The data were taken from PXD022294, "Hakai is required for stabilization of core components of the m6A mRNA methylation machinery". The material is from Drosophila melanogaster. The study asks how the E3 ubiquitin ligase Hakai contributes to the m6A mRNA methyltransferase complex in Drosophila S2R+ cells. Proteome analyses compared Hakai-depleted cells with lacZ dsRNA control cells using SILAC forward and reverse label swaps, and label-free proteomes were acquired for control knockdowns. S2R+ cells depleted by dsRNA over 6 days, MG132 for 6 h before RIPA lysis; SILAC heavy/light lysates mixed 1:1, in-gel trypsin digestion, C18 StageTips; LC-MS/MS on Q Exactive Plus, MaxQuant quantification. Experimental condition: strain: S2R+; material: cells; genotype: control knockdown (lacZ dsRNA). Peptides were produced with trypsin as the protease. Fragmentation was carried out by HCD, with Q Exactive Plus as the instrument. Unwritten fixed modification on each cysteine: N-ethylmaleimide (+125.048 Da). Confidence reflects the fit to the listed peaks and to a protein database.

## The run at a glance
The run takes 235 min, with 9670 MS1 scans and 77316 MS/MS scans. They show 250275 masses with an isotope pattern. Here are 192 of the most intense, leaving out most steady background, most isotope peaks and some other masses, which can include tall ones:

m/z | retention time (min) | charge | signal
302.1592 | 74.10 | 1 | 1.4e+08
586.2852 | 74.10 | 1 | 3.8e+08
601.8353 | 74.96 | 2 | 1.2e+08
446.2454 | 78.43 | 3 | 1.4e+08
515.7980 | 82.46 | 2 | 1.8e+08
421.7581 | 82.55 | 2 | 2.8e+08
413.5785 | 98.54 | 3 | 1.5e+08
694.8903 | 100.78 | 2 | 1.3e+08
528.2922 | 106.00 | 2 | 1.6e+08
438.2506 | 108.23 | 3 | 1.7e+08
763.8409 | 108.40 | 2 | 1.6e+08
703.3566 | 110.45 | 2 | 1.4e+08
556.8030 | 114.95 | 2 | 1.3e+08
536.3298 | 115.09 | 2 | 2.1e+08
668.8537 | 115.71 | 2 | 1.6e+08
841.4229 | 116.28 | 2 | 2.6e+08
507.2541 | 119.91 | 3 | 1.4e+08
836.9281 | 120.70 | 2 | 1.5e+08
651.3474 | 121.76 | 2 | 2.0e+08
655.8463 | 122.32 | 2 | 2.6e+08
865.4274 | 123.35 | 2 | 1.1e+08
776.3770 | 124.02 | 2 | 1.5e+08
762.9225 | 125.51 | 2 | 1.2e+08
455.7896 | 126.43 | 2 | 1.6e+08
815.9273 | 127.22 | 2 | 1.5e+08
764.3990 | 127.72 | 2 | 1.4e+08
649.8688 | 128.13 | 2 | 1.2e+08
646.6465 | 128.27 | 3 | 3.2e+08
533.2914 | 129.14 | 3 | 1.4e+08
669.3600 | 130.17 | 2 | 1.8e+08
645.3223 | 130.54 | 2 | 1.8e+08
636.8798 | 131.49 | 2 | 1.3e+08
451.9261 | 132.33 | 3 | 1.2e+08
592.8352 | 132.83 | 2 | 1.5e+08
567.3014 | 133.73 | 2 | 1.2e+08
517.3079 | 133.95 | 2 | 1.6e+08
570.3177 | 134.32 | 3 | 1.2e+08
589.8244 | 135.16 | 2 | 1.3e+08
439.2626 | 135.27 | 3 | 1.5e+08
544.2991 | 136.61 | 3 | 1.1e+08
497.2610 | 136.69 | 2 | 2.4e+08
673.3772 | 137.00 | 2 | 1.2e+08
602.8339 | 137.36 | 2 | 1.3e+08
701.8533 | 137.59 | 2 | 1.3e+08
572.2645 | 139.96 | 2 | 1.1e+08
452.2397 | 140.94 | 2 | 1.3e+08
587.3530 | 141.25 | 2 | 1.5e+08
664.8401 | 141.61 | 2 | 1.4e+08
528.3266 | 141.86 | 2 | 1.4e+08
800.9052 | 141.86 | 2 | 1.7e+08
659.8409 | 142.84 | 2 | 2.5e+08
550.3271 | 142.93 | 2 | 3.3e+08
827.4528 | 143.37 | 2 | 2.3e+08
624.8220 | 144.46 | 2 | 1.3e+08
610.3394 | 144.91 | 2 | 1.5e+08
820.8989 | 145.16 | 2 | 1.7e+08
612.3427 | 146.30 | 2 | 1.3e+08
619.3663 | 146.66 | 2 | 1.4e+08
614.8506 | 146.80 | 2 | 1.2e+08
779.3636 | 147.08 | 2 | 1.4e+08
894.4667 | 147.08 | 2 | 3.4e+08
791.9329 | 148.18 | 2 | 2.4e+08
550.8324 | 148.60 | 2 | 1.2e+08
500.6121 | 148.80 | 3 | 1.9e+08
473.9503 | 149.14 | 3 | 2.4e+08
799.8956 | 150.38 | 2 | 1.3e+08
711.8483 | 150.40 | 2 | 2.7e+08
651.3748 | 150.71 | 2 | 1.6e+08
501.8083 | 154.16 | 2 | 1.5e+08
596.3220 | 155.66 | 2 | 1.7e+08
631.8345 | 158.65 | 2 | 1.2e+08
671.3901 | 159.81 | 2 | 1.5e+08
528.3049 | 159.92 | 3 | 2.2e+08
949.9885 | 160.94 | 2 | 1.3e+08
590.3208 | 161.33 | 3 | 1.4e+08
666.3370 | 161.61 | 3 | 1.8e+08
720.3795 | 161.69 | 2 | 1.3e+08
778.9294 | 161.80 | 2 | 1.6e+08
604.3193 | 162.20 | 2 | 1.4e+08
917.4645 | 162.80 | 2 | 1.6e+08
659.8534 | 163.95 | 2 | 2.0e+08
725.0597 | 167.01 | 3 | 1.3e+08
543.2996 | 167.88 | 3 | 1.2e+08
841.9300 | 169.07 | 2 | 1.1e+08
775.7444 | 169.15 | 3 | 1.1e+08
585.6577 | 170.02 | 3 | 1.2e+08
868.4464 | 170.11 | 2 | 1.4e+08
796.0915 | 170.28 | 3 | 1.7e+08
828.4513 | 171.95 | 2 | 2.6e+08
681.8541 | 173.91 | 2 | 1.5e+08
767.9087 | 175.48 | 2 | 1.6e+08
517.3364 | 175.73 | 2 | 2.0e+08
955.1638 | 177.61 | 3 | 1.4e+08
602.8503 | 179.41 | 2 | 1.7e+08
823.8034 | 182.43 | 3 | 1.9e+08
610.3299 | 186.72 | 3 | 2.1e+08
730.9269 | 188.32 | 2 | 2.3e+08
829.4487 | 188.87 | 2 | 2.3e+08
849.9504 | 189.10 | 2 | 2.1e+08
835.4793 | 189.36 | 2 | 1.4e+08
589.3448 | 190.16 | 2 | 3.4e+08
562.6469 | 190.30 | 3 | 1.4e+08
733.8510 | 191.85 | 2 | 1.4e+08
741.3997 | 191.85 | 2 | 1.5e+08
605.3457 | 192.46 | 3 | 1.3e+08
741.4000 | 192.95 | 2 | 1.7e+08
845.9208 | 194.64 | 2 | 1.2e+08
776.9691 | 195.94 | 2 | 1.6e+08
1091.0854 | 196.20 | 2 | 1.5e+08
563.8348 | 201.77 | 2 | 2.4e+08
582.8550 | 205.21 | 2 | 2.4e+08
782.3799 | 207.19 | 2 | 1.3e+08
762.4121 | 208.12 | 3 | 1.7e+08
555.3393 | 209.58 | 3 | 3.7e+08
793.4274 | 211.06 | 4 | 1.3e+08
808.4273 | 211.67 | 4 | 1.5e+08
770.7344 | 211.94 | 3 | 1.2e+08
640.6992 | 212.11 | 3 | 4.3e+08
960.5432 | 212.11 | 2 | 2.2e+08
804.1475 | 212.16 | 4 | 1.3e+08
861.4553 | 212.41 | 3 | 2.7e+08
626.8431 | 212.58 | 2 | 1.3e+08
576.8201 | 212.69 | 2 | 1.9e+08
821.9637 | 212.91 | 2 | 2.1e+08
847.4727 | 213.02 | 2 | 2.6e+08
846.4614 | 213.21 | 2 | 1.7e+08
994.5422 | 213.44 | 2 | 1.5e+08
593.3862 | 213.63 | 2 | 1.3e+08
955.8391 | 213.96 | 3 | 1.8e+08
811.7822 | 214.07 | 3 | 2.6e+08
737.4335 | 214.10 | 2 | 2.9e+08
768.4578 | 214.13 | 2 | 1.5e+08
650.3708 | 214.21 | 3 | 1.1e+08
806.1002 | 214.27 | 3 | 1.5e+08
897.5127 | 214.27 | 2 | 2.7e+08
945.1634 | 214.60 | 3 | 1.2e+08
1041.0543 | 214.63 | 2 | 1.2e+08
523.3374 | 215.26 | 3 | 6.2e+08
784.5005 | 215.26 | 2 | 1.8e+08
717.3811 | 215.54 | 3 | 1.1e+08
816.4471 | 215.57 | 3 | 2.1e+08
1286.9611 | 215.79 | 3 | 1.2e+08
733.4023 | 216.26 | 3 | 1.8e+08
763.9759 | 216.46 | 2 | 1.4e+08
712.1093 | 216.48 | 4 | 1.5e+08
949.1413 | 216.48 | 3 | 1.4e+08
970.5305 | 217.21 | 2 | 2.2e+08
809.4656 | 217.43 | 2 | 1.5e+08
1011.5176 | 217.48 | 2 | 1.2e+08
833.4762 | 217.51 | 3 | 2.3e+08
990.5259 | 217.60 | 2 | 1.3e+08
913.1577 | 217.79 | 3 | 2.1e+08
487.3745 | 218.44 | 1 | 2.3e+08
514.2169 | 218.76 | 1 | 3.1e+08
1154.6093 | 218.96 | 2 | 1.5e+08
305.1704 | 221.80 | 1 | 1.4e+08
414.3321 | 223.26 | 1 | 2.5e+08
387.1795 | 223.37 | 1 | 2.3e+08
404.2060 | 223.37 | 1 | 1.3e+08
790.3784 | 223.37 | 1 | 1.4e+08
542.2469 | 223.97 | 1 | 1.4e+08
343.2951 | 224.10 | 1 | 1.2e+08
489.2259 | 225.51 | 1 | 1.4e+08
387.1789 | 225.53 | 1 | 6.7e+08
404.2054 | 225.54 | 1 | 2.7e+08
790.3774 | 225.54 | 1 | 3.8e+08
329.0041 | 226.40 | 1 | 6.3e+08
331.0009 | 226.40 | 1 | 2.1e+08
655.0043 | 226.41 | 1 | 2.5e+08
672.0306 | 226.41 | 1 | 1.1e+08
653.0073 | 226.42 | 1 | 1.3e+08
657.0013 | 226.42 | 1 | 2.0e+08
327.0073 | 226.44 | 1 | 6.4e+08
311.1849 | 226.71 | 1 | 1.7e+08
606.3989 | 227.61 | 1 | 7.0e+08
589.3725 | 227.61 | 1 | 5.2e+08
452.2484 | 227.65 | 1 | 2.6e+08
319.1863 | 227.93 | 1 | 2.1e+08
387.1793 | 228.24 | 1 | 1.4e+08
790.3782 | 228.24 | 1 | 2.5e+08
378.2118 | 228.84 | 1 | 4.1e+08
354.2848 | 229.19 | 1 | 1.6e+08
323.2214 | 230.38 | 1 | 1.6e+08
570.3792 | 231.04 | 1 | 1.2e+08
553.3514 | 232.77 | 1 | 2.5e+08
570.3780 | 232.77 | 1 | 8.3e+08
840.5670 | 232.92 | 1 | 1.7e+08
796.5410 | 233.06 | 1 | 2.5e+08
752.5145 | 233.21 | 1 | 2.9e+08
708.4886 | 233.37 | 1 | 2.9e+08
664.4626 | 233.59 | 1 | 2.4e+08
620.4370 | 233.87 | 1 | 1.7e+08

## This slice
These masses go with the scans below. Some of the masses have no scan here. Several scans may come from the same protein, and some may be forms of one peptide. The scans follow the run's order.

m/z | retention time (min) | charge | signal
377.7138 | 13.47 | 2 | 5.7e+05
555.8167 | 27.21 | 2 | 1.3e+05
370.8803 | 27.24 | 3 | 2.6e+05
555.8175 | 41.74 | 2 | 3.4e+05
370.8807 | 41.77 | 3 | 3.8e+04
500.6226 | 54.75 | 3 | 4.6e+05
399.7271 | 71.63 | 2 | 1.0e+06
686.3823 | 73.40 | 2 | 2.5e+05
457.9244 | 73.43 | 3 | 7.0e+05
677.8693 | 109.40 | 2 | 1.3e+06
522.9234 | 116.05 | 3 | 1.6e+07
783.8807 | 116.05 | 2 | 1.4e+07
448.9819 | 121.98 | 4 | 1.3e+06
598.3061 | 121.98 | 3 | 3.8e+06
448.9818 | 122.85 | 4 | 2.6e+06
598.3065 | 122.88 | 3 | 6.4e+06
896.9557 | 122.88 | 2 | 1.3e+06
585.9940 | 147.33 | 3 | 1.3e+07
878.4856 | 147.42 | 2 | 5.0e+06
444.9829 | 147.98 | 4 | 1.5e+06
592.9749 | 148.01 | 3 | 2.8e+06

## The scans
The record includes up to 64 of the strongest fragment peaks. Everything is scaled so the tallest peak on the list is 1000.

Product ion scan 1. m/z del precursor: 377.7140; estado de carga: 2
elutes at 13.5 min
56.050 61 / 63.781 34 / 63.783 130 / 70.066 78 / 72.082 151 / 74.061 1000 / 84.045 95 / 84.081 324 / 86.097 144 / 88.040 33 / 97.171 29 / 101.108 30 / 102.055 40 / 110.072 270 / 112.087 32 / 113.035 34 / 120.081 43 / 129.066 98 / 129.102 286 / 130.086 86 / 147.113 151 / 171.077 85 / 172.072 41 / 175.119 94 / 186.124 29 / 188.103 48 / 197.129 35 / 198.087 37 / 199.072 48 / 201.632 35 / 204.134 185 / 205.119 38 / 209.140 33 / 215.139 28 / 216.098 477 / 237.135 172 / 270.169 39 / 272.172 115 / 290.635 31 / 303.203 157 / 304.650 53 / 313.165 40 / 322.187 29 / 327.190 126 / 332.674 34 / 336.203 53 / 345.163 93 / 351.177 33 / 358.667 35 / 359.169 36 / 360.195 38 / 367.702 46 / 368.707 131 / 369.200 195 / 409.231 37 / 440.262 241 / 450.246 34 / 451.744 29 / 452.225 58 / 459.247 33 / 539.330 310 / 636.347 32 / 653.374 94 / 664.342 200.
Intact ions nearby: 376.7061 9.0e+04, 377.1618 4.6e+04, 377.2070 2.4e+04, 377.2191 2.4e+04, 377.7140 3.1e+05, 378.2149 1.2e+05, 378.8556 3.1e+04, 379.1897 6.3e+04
Ion assignments:
ion	m/z
a1	74.061
b2	216.098
Imm-K-NH3	84.081
y5	539.330
y1-H2O	129.102
Imm-H	110.072
y4	440.262
prec-NH3^2	369.200
y2	204.134
internal VH	237.135
y3	303.203
y1	147.113
Imm-V	72.082
prec-H2O^2	368.707
y6^2	327.190
y6	653.374
y1-NH3	130.086
b4	452.225
internal VHV	336.203
a2	188.103
b2-NH3	199.072
y5^2	270.169
b2-H2O	198.087
internal NVHV	450.246
internal NVH	351.177
internal VH-CO	209.140
y6-NH3	636.347
Imm-K	101.108
y2-H2O	186.124
ID: TNVHVGK (high, 99%)

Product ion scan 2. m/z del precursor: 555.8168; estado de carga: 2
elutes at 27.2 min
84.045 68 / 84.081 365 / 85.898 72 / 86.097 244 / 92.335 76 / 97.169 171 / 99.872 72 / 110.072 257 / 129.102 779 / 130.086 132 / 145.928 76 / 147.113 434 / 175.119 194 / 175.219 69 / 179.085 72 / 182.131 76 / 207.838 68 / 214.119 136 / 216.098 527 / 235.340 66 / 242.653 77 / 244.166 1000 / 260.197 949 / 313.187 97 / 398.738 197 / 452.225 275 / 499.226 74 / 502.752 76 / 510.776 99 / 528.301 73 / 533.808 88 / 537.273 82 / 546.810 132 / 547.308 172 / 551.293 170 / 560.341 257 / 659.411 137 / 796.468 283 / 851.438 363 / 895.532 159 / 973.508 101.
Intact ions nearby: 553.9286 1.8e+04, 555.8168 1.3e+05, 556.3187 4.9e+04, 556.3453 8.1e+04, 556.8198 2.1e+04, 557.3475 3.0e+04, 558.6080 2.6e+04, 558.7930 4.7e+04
Against scan 1, the neutral mass is about 356.21 Da heavier. The peaks in common include that scan's b2, b4 and y1. Moved by the same mass: that scan's y2 to 560.341 (y5 here), y3 to 659.411 (y6 here), y4 to 796.468 (y7 here), y5 to 895.532 (y8 here).
Ion assignments:
ion	m/z
y2	260.197
y1-H2O	129.102
b2	216.098
y1	147.113
Imm-K-NH3	84.081
b8	851.438
y7	796.468
b4	452.225
Imm-H	110.072
y5	560.341
Imm-L/I	86.097
y7^2	398.738
prec-NH3^2	547.308
b5	551.293
y8	895.532
y6	659.411
internal NV	214.119
prec-H2O^2	546.810
y1-NH3	130.086
ID: TNVHVGKDLK (high, 99%)

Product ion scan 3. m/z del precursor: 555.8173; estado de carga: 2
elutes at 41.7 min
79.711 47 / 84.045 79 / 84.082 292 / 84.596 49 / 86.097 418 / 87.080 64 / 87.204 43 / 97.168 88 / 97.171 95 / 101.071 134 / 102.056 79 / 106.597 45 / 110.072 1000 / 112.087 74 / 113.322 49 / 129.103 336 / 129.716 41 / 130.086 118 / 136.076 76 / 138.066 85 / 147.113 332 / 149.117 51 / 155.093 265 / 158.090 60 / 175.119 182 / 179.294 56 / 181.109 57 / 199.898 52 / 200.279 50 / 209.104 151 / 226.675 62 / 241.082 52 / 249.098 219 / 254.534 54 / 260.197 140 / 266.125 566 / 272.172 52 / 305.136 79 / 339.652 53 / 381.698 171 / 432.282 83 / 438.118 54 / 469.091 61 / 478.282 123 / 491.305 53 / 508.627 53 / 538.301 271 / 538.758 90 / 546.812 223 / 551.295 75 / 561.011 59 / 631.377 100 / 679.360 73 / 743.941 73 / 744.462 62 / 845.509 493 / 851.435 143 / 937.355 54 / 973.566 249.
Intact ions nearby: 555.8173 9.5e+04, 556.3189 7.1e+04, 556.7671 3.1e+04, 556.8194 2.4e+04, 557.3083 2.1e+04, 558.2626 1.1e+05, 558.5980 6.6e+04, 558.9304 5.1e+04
The same precursor as scan 2, but 14 min later. Shared peaks include scan 2's b5, b8, y1 and y2.
Ion assignments:
ion	m/z
Imm-H	110.072
Imm-L/I	86.097
y1-H2O	129.103
y1	147.113
Imm-K-NH3	84.082
prec-H2O^2	546.812
b8	851.435
y2	260.197
y1-NH3	130.086
b5	551.295
ID: TNVHVGKDLK (fairly high, 90%)

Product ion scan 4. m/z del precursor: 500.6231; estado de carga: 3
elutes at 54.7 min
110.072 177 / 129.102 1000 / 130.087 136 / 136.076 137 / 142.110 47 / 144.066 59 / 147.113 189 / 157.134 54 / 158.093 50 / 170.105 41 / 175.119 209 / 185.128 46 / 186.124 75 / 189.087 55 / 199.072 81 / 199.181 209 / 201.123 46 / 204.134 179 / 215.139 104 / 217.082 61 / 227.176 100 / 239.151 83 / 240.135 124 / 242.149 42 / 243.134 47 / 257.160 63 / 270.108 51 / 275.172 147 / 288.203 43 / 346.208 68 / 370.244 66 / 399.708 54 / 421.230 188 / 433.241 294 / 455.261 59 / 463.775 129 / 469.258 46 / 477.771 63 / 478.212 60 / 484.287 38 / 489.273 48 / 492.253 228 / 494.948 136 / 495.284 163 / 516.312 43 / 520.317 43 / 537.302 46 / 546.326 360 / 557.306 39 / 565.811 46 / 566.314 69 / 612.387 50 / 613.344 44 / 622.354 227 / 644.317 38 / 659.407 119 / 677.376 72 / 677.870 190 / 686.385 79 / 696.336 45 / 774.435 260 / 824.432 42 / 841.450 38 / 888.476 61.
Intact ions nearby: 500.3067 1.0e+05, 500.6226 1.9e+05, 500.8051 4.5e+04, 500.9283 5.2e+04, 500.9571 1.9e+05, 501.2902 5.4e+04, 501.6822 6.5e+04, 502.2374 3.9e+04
Ion assignments:
ion	m/z
y1-H2O	129.102
y6	546.326
y5	433.241
y8	774.435
y13^2	622.354
internal II-CO	199.181
y14-NH3^2	677.870
y1	147.113
b8^2	421.230
y2	204.134
prec-NH3^3 M+1	495.284
y3	275.172
prec-NH3^3	494.948
y1-NH3	130.087
b2-NH3	240.135
y7	659.407
internal II	227.176
b2-H2O	239.151
y14^2	686.385
y2-H2O	186.124
b14^2	677.376
y4	346.208
b3	370.244
b9^2	477.771
b2	257.160
y9	888.476
b6	612.387
y12^2	565.811
internal IS	201.123
b9-NH3^2	469.258
y11^2	537.302
b12^2	613.344
internal QL	242.149
b8-NH3	824.432
b5	484.287
b8	841.450
ID: KQLGGKNDIISAAGK (high, 99%)

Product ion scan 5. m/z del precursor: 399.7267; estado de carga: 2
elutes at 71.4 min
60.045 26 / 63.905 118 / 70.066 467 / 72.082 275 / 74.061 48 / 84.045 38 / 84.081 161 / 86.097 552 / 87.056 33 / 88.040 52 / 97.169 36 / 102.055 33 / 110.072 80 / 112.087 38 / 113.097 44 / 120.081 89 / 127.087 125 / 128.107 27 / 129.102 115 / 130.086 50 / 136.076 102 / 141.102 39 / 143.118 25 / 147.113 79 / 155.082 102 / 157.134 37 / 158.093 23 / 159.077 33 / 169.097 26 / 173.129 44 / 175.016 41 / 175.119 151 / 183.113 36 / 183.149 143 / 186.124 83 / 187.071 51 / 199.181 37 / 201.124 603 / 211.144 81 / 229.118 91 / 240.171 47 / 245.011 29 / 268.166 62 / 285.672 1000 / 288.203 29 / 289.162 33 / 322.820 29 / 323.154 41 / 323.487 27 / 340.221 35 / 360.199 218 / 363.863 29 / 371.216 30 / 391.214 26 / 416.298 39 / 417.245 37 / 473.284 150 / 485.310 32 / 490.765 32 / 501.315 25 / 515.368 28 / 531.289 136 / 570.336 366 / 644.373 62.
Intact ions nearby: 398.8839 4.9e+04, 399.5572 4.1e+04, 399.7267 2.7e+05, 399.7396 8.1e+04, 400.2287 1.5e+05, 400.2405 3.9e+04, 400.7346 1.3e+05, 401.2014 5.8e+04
Ion assignments:
ion	m/z
y5^2	285.672
a2	201.124
Imm-L/I	86.097
Imm-P	70.066
y5	570.336
y3	360.199
y1	175.119
y4	473.284
internal LP-CO	183.149
b2	229.118
internal LP	211.144
a1	88.040
Imm-R-NH3	112.087
Imm-N	87.056
y2	289.162
prec-NH3^2	391.214
y1-NH3	158.093
ID: DLPLANR (fairly high, 95%)

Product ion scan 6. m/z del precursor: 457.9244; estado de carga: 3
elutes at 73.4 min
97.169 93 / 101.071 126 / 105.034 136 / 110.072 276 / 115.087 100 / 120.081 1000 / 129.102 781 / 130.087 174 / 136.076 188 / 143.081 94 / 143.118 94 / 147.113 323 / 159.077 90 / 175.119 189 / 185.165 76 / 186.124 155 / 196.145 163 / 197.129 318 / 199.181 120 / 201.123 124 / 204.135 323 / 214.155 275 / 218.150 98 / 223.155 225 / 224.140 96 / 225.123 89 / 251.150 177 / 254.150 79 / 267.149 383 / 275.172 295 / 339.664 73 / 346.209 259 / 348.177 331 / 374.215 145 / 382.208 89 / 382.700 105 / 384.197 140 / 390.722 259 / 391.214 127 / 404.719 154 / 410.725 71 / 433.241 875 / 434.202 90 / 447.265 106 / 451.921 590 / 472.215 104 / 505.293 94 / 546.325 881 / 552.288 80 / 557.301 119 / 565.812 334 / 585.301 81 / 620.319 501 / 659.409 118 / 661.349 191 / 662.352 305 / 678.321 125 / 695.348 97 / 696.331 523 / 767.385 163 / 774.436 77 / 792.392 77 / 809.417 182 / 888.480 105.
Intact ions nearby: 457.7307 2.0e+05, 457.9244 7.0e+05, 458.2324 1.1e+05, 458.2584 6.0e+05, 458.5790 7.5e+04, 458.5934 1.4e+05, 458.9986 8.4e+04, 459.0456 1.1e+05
Relative to scan 4, the neutral mass is about 128.10 Da lighter. Recurring here: that scan's y3, y4, y5, y6, y7, y8, y9 and y12^2.
Ion assignments:
ion	m/z
y6	546.325
y5	433.241
y1-H2O	129.102
prec-H2O^3	451.921
b7-NH3	696.331
y12^2	565.812
b7-H2O^2	348.177
y1	147.113
y2	204.135
y3	275.172
a2	214.155
y4	346.209
b8-NH3	809.417
y1-NH3	130.087
y2-H2O	186.124
b8-H2O^2	404.719
a1	101.071
internal IS	201.123
y12-NH3^2	557.301
y7	659.409
y9	888.480
internal AA-CO	115.087
b7-H2O	695.348
b2-H2O	224.140
internal AA	143.081
internal SA	159.077
b2-NH3	225.123
y8	774.436
ID: QLGGKNDIISAAGK (high, 99%)

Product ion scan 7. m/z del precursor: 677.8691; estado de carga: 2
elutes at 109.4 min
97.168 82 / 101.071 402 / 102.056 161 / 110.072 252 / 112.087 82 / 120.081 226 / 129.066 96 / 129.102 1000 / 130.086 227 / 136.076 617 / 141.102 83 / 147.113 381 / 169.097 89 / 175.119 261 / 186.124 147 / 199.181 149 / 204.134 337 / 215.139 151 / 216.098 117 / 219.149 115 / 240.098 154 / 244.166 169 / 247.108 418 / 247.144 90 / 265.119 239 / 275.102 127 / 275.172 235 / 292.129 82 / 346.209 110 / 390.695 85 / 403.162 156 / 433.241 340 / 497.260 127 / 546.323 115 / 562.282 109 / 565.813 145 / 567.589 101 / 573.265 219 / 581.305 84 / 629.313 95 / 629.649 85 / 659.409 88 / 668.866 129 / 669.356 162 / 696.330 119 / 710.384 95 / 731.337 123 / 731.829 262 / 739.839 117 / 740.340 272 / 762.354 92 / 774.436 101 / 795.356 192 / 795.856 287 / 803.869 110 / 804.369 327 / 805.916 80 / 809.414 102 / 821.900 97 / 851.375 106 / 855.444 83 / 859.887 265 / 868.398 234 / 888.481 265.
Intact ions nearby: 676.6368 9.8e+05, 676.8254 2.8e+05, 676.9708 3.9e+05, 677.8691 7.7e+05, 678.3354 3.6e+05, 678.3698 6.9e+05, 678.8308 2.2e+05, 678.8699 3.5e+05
Compared with scan 6, the neutral mass is about 17.03 Da lighter. The peaks in common include that scan's y3, y4, y5, y6, y7, y8, y9 and y12^2.
Ion assignments:
ion	m/z
y1-H2O	129.102
Imm-Q	101.071
y1	147.113
y5	433.241
y2	204.134
y9	888.481
b3-NH3	265.119
y3	275.172
y1-NH3	130.086
prec-NH3^2	669.356
y2-H2O	186.124
y12^2	565.813
prec-H2O^2	668.866
b7	696.330
y6	546.323
y4	346.209
b8	809.414
y8	774.436
y7	659.409
b6	581.305
ID: (pyro)-QLGGKNDIISAAGK (high, 99%)

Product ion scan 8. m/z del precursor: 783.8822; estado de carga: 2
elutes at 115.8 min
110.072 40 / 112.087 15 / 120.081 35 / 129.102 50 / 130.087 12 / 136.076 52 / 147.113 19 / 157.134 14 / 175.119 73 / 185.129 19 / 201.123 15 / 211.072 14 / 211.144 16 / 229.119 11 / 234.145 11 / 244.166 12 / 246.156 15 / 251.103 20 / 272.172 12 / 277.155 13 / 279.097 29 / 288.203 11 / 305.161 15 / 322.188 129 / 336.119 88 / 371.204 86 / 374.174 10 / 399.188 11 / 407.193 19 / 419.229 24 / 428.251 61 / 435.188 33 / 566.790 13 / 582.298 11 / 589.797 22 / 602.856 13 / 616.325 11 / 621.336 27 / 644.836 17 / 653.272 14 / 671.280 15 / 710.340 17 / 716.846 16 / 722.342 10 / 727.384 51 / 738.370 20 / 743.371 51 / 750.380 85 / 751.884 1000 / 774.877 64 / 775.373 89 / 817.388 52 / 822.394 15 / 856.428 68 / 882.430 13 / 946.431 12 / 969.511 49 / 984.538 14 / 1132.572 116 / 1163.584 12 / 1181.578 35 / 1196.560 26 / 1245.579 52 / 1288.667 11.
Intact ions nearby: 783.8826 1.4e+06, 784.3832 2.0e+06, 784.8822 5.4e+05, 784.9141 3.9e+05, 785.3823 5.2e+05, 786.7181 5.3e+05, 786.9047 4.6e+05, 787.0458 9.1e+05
Ion assignments:
ion	m/z
internal HAL	322.188
y10	1132.572
prec-NH3^2	775.373
b3	336.119
y1	175.119
y8	856.428
prec-H2O^2	774.877
Imm-Y	136.076
y7	727.384
y9	969.511
Imm-H	110.072
b4	435.188
b2	279.097
a2	251.103
a4	407.193
y12^2	644.836
Imm-R-NH3	112.087
y10^2	566.790
y11^2	616.325
y12	1288.667
y2	288.203
ID: DYGVYLESSGHALR (fairly high, 90%)

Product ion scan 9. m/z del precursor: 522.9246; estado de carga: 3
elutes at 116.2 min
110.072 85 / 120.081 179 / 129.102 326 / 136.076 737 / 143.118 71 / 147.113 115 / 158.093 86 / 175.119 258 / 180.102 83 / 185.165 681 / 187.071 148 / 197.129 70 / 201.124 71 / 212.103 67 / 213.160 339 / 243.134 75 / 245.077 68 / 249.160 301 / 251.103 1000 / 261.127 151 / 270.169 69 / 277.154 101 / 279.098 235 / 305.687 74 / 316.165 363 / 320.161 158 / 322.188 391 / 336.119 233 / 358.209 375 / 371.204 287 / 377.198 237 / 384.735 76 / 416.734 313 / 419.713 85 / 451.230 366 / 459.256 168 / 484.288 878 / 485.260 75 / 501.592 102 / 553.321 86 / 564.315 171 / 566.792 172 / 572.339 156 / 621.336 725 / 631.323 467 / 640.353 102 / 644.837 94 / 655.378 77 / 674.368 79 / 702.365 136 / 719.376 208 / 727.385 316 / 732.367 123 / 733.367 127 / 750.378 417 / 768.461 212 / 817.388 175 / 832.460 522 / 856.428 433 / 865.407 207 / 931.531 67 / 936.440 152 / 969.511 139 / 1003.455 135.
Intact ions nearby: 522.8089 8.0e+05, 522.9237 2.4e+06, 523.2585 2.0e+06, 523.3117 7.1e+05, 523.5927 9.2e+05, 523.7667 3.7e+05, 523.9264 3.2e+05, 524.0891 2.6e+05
Ion assignments:
ion	m/z
b4	484.288
y5	621.336
b5	631.323
y6	750.378
y2	322.188
y3	451.230
b5^2	316.165
b3	371.204
y1	175.119
y7	865.407
b2-NH3^2	120.081
b7	817.388
y4	564.315
y8	936.440
b6	702.365
b9	1003.455
y6-H2O	732.367
prec-CH4SO^3	501.592
y1-NH3	158.093
a6	674.368
ID: RVDLM(ox)ADEGIEFR (high, 99%)
Likely interfering peptide: LVLM(ox)LTPNK [z=2] - y1 147.113, b2 213.160, y3 358.209, y4 459.256, y5 572.339, y6 719.376, y7 832.460, y8 931.531

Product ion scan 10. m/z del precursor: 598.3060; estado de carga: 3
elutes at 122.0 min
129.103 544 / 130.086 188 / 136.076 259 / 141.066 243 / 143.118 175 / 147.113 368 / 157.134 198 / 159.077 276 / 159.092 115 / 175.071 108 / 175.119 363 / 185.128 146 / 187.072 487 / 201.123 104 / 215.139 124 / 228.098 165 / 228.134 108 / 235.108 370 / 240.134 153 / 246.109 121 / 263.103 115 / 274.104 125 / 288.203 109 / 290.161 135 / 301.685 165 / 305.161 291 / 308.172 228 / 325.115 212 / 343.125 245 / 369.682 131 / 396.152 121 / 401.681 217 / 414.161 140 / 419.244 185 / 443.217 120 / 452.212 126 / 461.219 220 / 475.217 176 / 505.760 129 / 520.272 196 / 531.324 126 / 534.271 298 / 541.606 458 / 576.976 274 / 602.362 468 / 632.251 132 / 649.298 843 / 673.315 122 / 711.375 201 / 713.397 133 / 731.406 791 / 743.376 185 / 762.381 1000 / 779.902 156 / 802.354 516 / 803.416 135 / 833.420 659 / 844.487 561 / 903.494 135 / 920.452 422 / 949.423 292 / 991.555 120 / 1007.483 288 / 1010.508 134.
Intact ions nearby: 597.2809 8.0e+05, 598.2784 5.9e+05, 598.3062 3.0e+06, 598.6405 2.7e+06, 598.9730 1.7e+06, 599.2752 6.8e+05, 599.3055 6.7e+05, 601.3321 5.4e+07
Ion assignments:
ion	m/z
y6	731.406
y7	844.487
y1-H2O	129.103
b7	802.354
y5	602.362
y13^3	541.606
y1	147.113
b8	949.423
prec-CH4SO^3	576.976
b3	308.172
b7^2	401.681
y12-CH4SO^2	711.375
y1-NH3	130.086
y12^2	743.376
b8^2	475.217
a2	143.118
y5^2	301.685
b3-H2O	290.161
y6-H2O	713.397
y4	531.324
b6	673.315
y8	991.555
ID: GIHFAM(ox)EFLEAQQKK (high, 99%)

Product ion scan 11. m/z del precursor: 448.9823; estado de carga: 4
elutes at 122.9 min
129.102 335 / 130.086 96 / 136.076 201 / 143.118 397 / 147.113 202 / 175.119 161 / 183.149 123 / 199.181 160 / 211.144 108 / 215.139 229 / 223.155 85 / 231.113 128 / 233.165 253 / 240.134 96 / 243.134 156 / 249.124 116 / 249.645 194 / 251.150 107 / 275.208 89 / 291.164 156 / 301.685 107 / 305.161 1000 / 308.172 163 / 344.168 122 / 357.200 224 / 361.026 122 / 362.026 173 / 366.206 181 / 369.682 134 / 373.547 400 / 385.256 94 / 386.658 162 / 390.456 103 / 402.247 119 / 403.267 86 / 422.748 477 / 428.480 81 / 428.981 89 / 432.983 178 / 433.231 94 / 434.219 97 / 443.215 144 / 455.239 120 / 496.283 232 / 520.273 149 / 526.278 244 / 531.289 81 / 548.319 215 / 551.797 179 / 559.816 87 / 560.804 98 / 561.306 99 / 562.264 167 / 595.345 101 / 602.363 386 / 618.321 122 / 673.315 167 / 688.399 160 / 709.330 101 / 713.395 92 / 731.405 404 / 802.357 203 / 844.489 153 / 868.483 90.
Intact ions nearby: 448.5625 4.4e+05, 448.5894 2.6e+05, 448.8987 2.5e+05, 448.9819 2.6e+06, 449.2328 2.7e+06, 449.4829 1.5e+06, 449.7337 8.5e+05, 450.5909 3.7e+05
Same neutral mass as scan 10, in a different charge state. Shared peaks include that scan's b3, b6, b7, y1, y5, y5^2, y6 and y7.
Ion assignments:
ion	m/z
y7^2	422.748
y6	731.405
a2	143.118
y5	602.363
y1-H2O	129.102
b5	526.278
y8^2	496.283
y6-H2O^2	357.200
b7	802.357
y1	147.113
y6^2	366.206
y9-H2O^2	551.797
prec-CH4SO^4	432.983
b6	673.315
b3	308.172
y7	844.489
b4	455.239
y5^2	301.685
y9^2 M+1	561.306
y9^2	560.804
y1-NH3	130.086
y3-H2O	385.256
prec-CH4SO^4 M+1	433.231
y6-H2O	713.395
y2	275.208
y3	403.267
ID: GIHFAM(ox)EFLEAQQKK (high, 99%)

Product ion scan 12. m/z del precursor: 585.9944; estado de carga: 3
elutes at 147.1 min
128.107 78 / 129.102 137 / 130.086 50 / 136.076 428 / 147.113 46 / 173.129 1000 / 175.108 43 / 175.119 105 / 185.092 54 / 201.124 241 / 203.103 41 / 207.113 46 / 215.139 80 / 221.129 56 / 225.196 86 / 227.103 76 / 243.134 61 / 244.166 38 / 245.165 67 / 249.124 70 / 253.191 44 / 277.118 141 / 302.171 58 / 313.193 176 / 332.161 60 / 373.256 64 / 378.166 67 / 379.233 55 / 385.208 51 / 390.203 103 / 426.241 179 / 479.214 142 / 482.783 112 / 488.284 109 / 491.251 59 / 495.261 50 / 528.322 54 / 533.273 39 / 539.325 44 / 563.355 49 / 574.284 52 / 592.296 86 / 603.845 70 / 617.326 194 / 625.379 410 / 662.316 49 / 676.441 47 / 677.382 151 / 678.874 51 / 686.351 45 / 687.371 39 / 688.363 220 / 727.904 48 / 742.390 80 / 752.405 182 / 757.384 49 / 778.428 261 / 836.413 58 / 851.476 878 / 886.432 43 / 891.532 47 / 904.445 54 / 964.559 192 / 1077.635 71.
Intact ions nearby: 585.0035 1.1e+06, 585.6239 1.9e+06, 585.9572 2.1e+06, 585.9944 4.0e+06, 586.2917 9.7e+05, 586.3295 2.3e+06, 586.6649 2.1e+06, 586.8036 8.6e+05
Ion assignments:
ion	m/z
a2	173.129
y7	851.476
y5	625.379
y13^2	778.428
b2	201.124
y8	964.559
y7^2	426.241
y5^2	313.193
y11^2	677.382
internal TTFE	479.214
internal FE	277.118
y8^2	482.783
y1	175.119
internal FEI	390.203
internal IT	215.139
internal PE	227.103
y9	1077.635
y10^2	603.845
internal TF	249.124
internal TFE	378.166
internal TFEI	491.251
b3	302.171
internal TF-CO	221.129
y4	528.322
internal TT-H2O	185.092
b4-H2O	385.208
y12^2	727.904
y9^2	539.325
internal TT-CO	175.108
internal TT	203.103
ID: SITTFEILPEPPQKR (high, 99%)
Likely interfering peptide: ELKEGFAEYAEDVVR [z=3] - b2 243.134, y3 373.256, y4 488.284, y5 617.326, y6 688.363, b8 904.445

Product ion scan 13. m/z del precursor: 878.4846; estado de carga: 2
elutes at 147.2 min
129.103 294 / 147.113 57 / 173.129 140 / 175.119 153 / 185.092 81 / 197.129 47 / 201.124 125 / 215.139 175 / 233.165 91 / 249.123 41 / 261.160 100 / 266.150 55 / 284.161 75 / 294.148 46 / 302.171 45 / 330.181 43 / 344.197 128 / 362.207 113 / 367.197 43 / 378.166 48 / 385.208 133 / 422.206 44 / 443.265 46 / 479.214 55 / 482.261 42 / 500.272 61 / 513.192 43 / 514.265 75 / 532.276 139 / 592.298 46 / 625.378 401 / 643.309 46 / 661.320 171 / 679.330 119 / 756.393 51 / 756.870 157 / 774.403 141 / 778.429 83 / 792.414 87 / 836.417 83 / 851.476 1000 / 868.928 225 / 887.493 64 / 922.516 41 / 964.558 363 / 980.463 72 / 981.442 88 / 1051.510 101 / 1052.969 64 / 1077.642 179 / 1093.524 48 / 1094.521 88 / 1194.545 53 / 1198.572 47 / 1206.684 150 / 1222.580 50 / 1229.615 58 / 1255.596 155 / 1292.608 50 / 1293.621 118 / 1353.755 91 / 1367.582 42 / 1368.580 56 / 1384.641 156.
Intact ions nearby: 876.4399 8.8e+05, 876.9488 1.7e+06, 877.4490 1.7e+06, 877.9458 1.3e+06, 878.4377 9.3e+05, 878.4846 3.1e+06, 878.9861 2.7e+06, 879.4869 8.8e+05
The same neutral mass as scan 12, in a different charge state and at about the same time. The peaks in common include that scan's b2, b3, y1, y5, y7, y8, y9 and y13^2.
Ion assignments:
ion	m/z
y7	851.476
y5	625.378
y8	964.558
y9	1077.642
internal IT	215.139
b6-H2O	661.320
y1	175.119
y10	1206.684
b7-H2O	774.403
a2	173.129
b5-H2O	532.276
b4-H2O	385.208
b2	201.124
b6	679.330
y11	1353.755
b7	792.414
y13^2	778.429
b3-H2O	284.161
b8-H2O	887.493
internal TTFE	479.214
internal TFE	378.166
internal IT-H2O	197.129
b3	302.171
internal TF	249.123
ID: SITTFEILPEPPQKR (high, 99%)
Likely interfering peptide: ELKEGFAEYAEDVVR [z=2] - b4 500.272, y8 980.463, y9 1051.510, y10 1198.572, y11 1255.596, y12 1384.641

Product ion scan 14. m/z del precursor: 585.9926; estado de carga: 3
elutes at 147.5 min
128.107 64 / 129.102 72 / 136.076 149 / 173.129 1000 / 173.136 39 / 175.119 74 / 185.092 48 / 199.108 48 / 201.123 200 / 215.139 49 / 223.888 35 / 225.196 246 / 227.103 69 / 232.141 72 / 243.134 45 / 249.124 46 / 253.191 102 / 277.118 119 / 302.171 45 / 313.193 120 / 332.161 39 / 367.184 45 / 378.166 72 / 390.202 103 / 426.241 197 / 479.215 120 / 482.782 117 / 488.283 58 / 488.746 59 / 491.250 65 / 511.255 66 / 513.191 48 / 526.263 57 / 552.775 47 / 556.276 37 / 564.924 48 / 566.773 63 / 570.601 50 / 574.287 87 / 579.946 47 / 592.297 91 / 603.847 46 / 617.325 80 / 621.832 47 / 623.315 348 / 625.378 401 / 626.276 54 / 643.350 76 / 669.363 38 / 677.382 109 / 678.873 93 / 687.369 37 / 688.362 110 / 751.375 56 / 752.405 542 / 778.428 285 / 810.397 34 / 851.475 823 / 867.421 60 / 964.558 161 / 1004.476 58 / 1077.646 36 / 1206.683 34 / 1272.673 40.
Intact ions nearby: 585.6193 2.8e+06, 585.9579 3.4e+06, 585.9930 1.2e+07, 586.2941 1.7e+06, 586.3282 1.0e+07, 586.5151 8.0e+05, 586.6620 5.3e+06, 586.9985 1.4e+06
The same neutral mass as scan 13, in a different charge state and at about the same time. Recurring here: scan 13's b3, y1, y5, y7, y8, y9, y10 and y13^2.
Ion assignments:
ion	m/z
a2	173.129
y7	851.475
y5	625.378
y13^2	778.428
b2	201.123
y7^2	426.241
y8	964.558
internal TTFE	479.215
y5^2	313.193
internal FE	277.118
y8^2	482.782
y11^2	677.382
internal FEI	390.202
y1	175.119
internal TFE	378.166
internal PE	227.103
internal TFEI	491.250
internal IT	215.139
internal PE-CO	199.108
y10^2	603.847
internal TF	249.124
internal EI	243.134
b3	302.171
y9	1077.646
y10	1206.683
ID: SITTFEILPEPPQKR (high, 99%)

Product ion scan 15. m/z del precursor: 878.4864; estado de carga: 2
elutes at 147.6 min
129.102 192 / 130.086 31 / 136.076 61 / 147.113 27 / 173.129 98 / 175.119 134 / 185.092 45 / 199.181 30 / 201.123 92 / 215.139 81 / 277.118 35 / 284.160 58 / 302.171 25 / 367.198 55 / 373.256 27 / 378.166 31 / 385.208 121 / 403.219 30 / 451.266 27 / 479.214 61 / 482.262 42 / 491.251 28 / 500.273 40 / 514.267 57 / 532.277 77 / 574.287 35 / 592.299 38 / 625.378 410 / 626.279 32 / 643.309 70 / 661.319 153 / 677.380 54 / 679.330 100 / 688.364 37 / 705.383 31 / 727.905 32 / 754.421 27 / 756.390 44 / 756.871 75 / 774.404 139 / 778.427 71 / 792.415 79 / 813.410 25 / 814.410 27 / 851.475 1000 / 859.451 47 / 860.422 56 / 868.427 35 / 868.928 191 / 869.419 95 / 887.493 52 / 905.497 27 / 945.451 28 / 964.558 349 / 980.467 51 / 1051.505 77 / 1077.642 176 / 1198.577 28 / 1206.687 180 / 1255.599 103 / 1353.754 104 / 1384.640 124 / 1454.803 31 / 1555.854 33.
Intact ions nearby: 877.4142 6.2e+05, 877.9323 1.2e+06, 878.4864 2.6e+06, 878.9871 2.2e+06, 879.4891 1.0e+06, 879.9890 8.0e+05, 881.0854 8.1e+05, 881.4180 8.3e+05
The same neutral mass as scan 14, at another charge and at about the same time. The peaks in common include scan 14's y1, y5, y7, y8, y9, y10, y11^2 and y13^2.
Ion assignments:
ion	m/z
y7	851.475
y5	625.378
y8	964.558
y10	1206.687
y9	1077.642
b6-H2O	661.319
b7-H2O	774.404
y1	175.119
b4-H2O	385.208
y11	1353.754
b6	679.330
a2	173.129
b2	201.123
internal IT	215.139
b7	792.415
b5-H2O	532.277
y13^2	778.427
internal TTFE	479.214
b3-H2O	284.160
y11^2	677.380
b8-H2O	887.493
internal FE	277.118
y13	1555.854
y12^2	727.905
y12	1454.803
internal TFE	378.166
b4	403.219
internal TFEI	491.251
b8	905.497
y6	754.421
internal PPQK	451.266
b3	302.171
ID: SITTFEILPEPPQKR (high, 99%)

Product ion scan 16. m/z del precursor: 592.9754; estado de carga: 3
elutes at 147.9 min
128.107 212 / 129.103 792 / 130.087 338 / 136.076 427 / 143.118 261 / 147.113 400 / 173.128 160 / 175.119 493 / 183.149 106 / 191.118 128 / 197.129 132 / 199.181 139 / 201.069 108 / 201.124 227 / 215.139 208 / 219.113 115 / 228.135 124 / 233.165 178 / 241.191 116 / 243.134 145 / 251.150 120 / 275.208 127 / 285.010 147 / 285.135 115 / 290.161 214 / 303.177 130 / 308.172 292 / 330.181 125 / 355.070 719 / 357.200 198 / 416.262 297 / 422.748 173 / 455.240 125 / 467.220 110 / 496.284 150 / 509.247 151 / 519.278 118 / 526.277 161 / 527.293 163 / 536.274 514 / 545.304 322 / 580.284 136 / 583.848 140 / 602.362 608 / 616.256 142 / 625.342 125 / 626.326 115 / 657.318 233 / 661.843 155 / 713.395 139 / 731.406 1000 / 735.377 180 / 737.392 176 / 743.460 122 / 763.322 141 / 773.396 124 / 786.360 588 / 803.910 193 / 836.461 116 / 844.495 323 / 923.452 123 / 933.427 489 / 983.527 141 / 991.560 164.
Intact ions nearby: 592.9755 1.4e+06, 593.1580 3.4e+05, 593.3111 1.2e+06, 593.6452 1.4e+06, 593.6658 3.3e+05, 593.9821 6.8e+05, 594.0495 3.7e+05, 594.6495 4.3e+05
Against scan 10, the neutral mass is about 15.99 Da lighter. The peaks in common include scan 10's b3, y1, y5, y6, y7 and y8. Moved by the same mass, divided by the ion's charge: scan 10's b6 to 657.318, b7 to 786.360, b8 to 933.427, b8^2 to 467.220, y12^2 to 735.377.
Ion assignments:
ion	m/z
y6	731.406
y1-H2O	129.103
y5	602.362
b7	786.360
y13^3	536.274
b8	933.427
y1	147.113
y1-NH3	130.087
y7	844.495
b3	308.172
a2	143.118
b6	657.318
b3-H2O	290.161
internal LE-CO	215.139
y6-H2O^2	357.200
y13^2	803.910
y12^2	735.377
y7^2	422.748
y8	991.560
b5	526.277
y11^2	661.843
y8^2	496.284
internal LE	243.134
y6-H2O	713.395
internal FA-CO	191.118
y2	275.208
b4	455.240
internal IH	251.150
internal HF	285.135
internal FA	219.113
y10^2	626.326
b8^2	467.220
ID: GIHFAMEFLEAQQKK (high, 99%)

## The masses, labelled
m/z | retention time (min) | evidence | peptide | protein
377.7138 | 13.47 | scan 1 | TNVHVGK | Glts
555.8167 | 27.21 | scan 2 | TNVHVGKDLK | Glts
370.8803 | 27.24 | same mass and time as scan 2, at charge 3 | TNVHVGKDLK | Glts
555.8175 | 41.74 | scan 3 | TNVHVGKDLK | Glts
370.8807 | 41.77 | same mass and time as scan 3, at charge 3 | TNVHVGKDLK | Glts
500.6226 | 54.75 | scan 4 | KQLGGKNDIISAAGK | Glts
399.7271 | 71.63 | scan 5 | DLPLANR | Glts
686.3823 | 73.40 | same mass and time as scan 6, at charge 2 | QLGGKNDIISAAGK | Glts
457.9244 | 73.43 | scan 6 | QLGGKNDIISAAGK | Glts
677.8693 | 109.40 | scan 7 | (pyro)-QLGGKNDIISAAGK | Glts
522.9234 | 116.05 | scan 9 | RVDLM(ox)ADEGIEFR | Glts
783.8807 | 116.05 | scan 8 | DYGVYLESSGHALR | Prx4
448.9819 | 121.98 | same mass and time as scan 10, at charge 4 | GIHFAM(ox)EFLEAQQKK | Glts
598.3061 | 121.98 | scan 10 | GIHFAM(ox)EFLEAQQKK | Glts
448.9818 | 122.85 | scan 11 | GIHFAM(ox)EFLEAQQKK | Glts
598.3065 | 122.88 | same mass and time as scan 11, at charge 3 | GIHFAM(ox)EFLEAQQKK | Glts
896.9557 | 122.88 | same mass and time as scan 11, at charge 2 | GIHFAM(ox)EFLEAQQKK | Glts
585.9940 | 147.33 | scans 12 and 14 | SITTFEILPEPPQKR | Glts
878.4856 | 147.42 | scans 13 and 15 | SITTFEILPEPPQKR | Glts
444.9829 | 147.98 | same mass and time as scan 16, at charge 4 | GIHFAMEFLEAQQKK | Glts
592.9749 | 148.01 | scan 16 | GIHFAMEFLEAQQKK | Glts

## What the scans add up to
- Scans 1, 2, 3, 4, 5, 6, 7, 9, 10, 11, 12, 13, 14, 15 and 16: 8 peptides of Glutamate synthase [NADH] (Glts, M9NFH8). These scans cover residues 1823-1845, 1867-1873, 1877-1905 and 1930-1944 of its 2115 residues.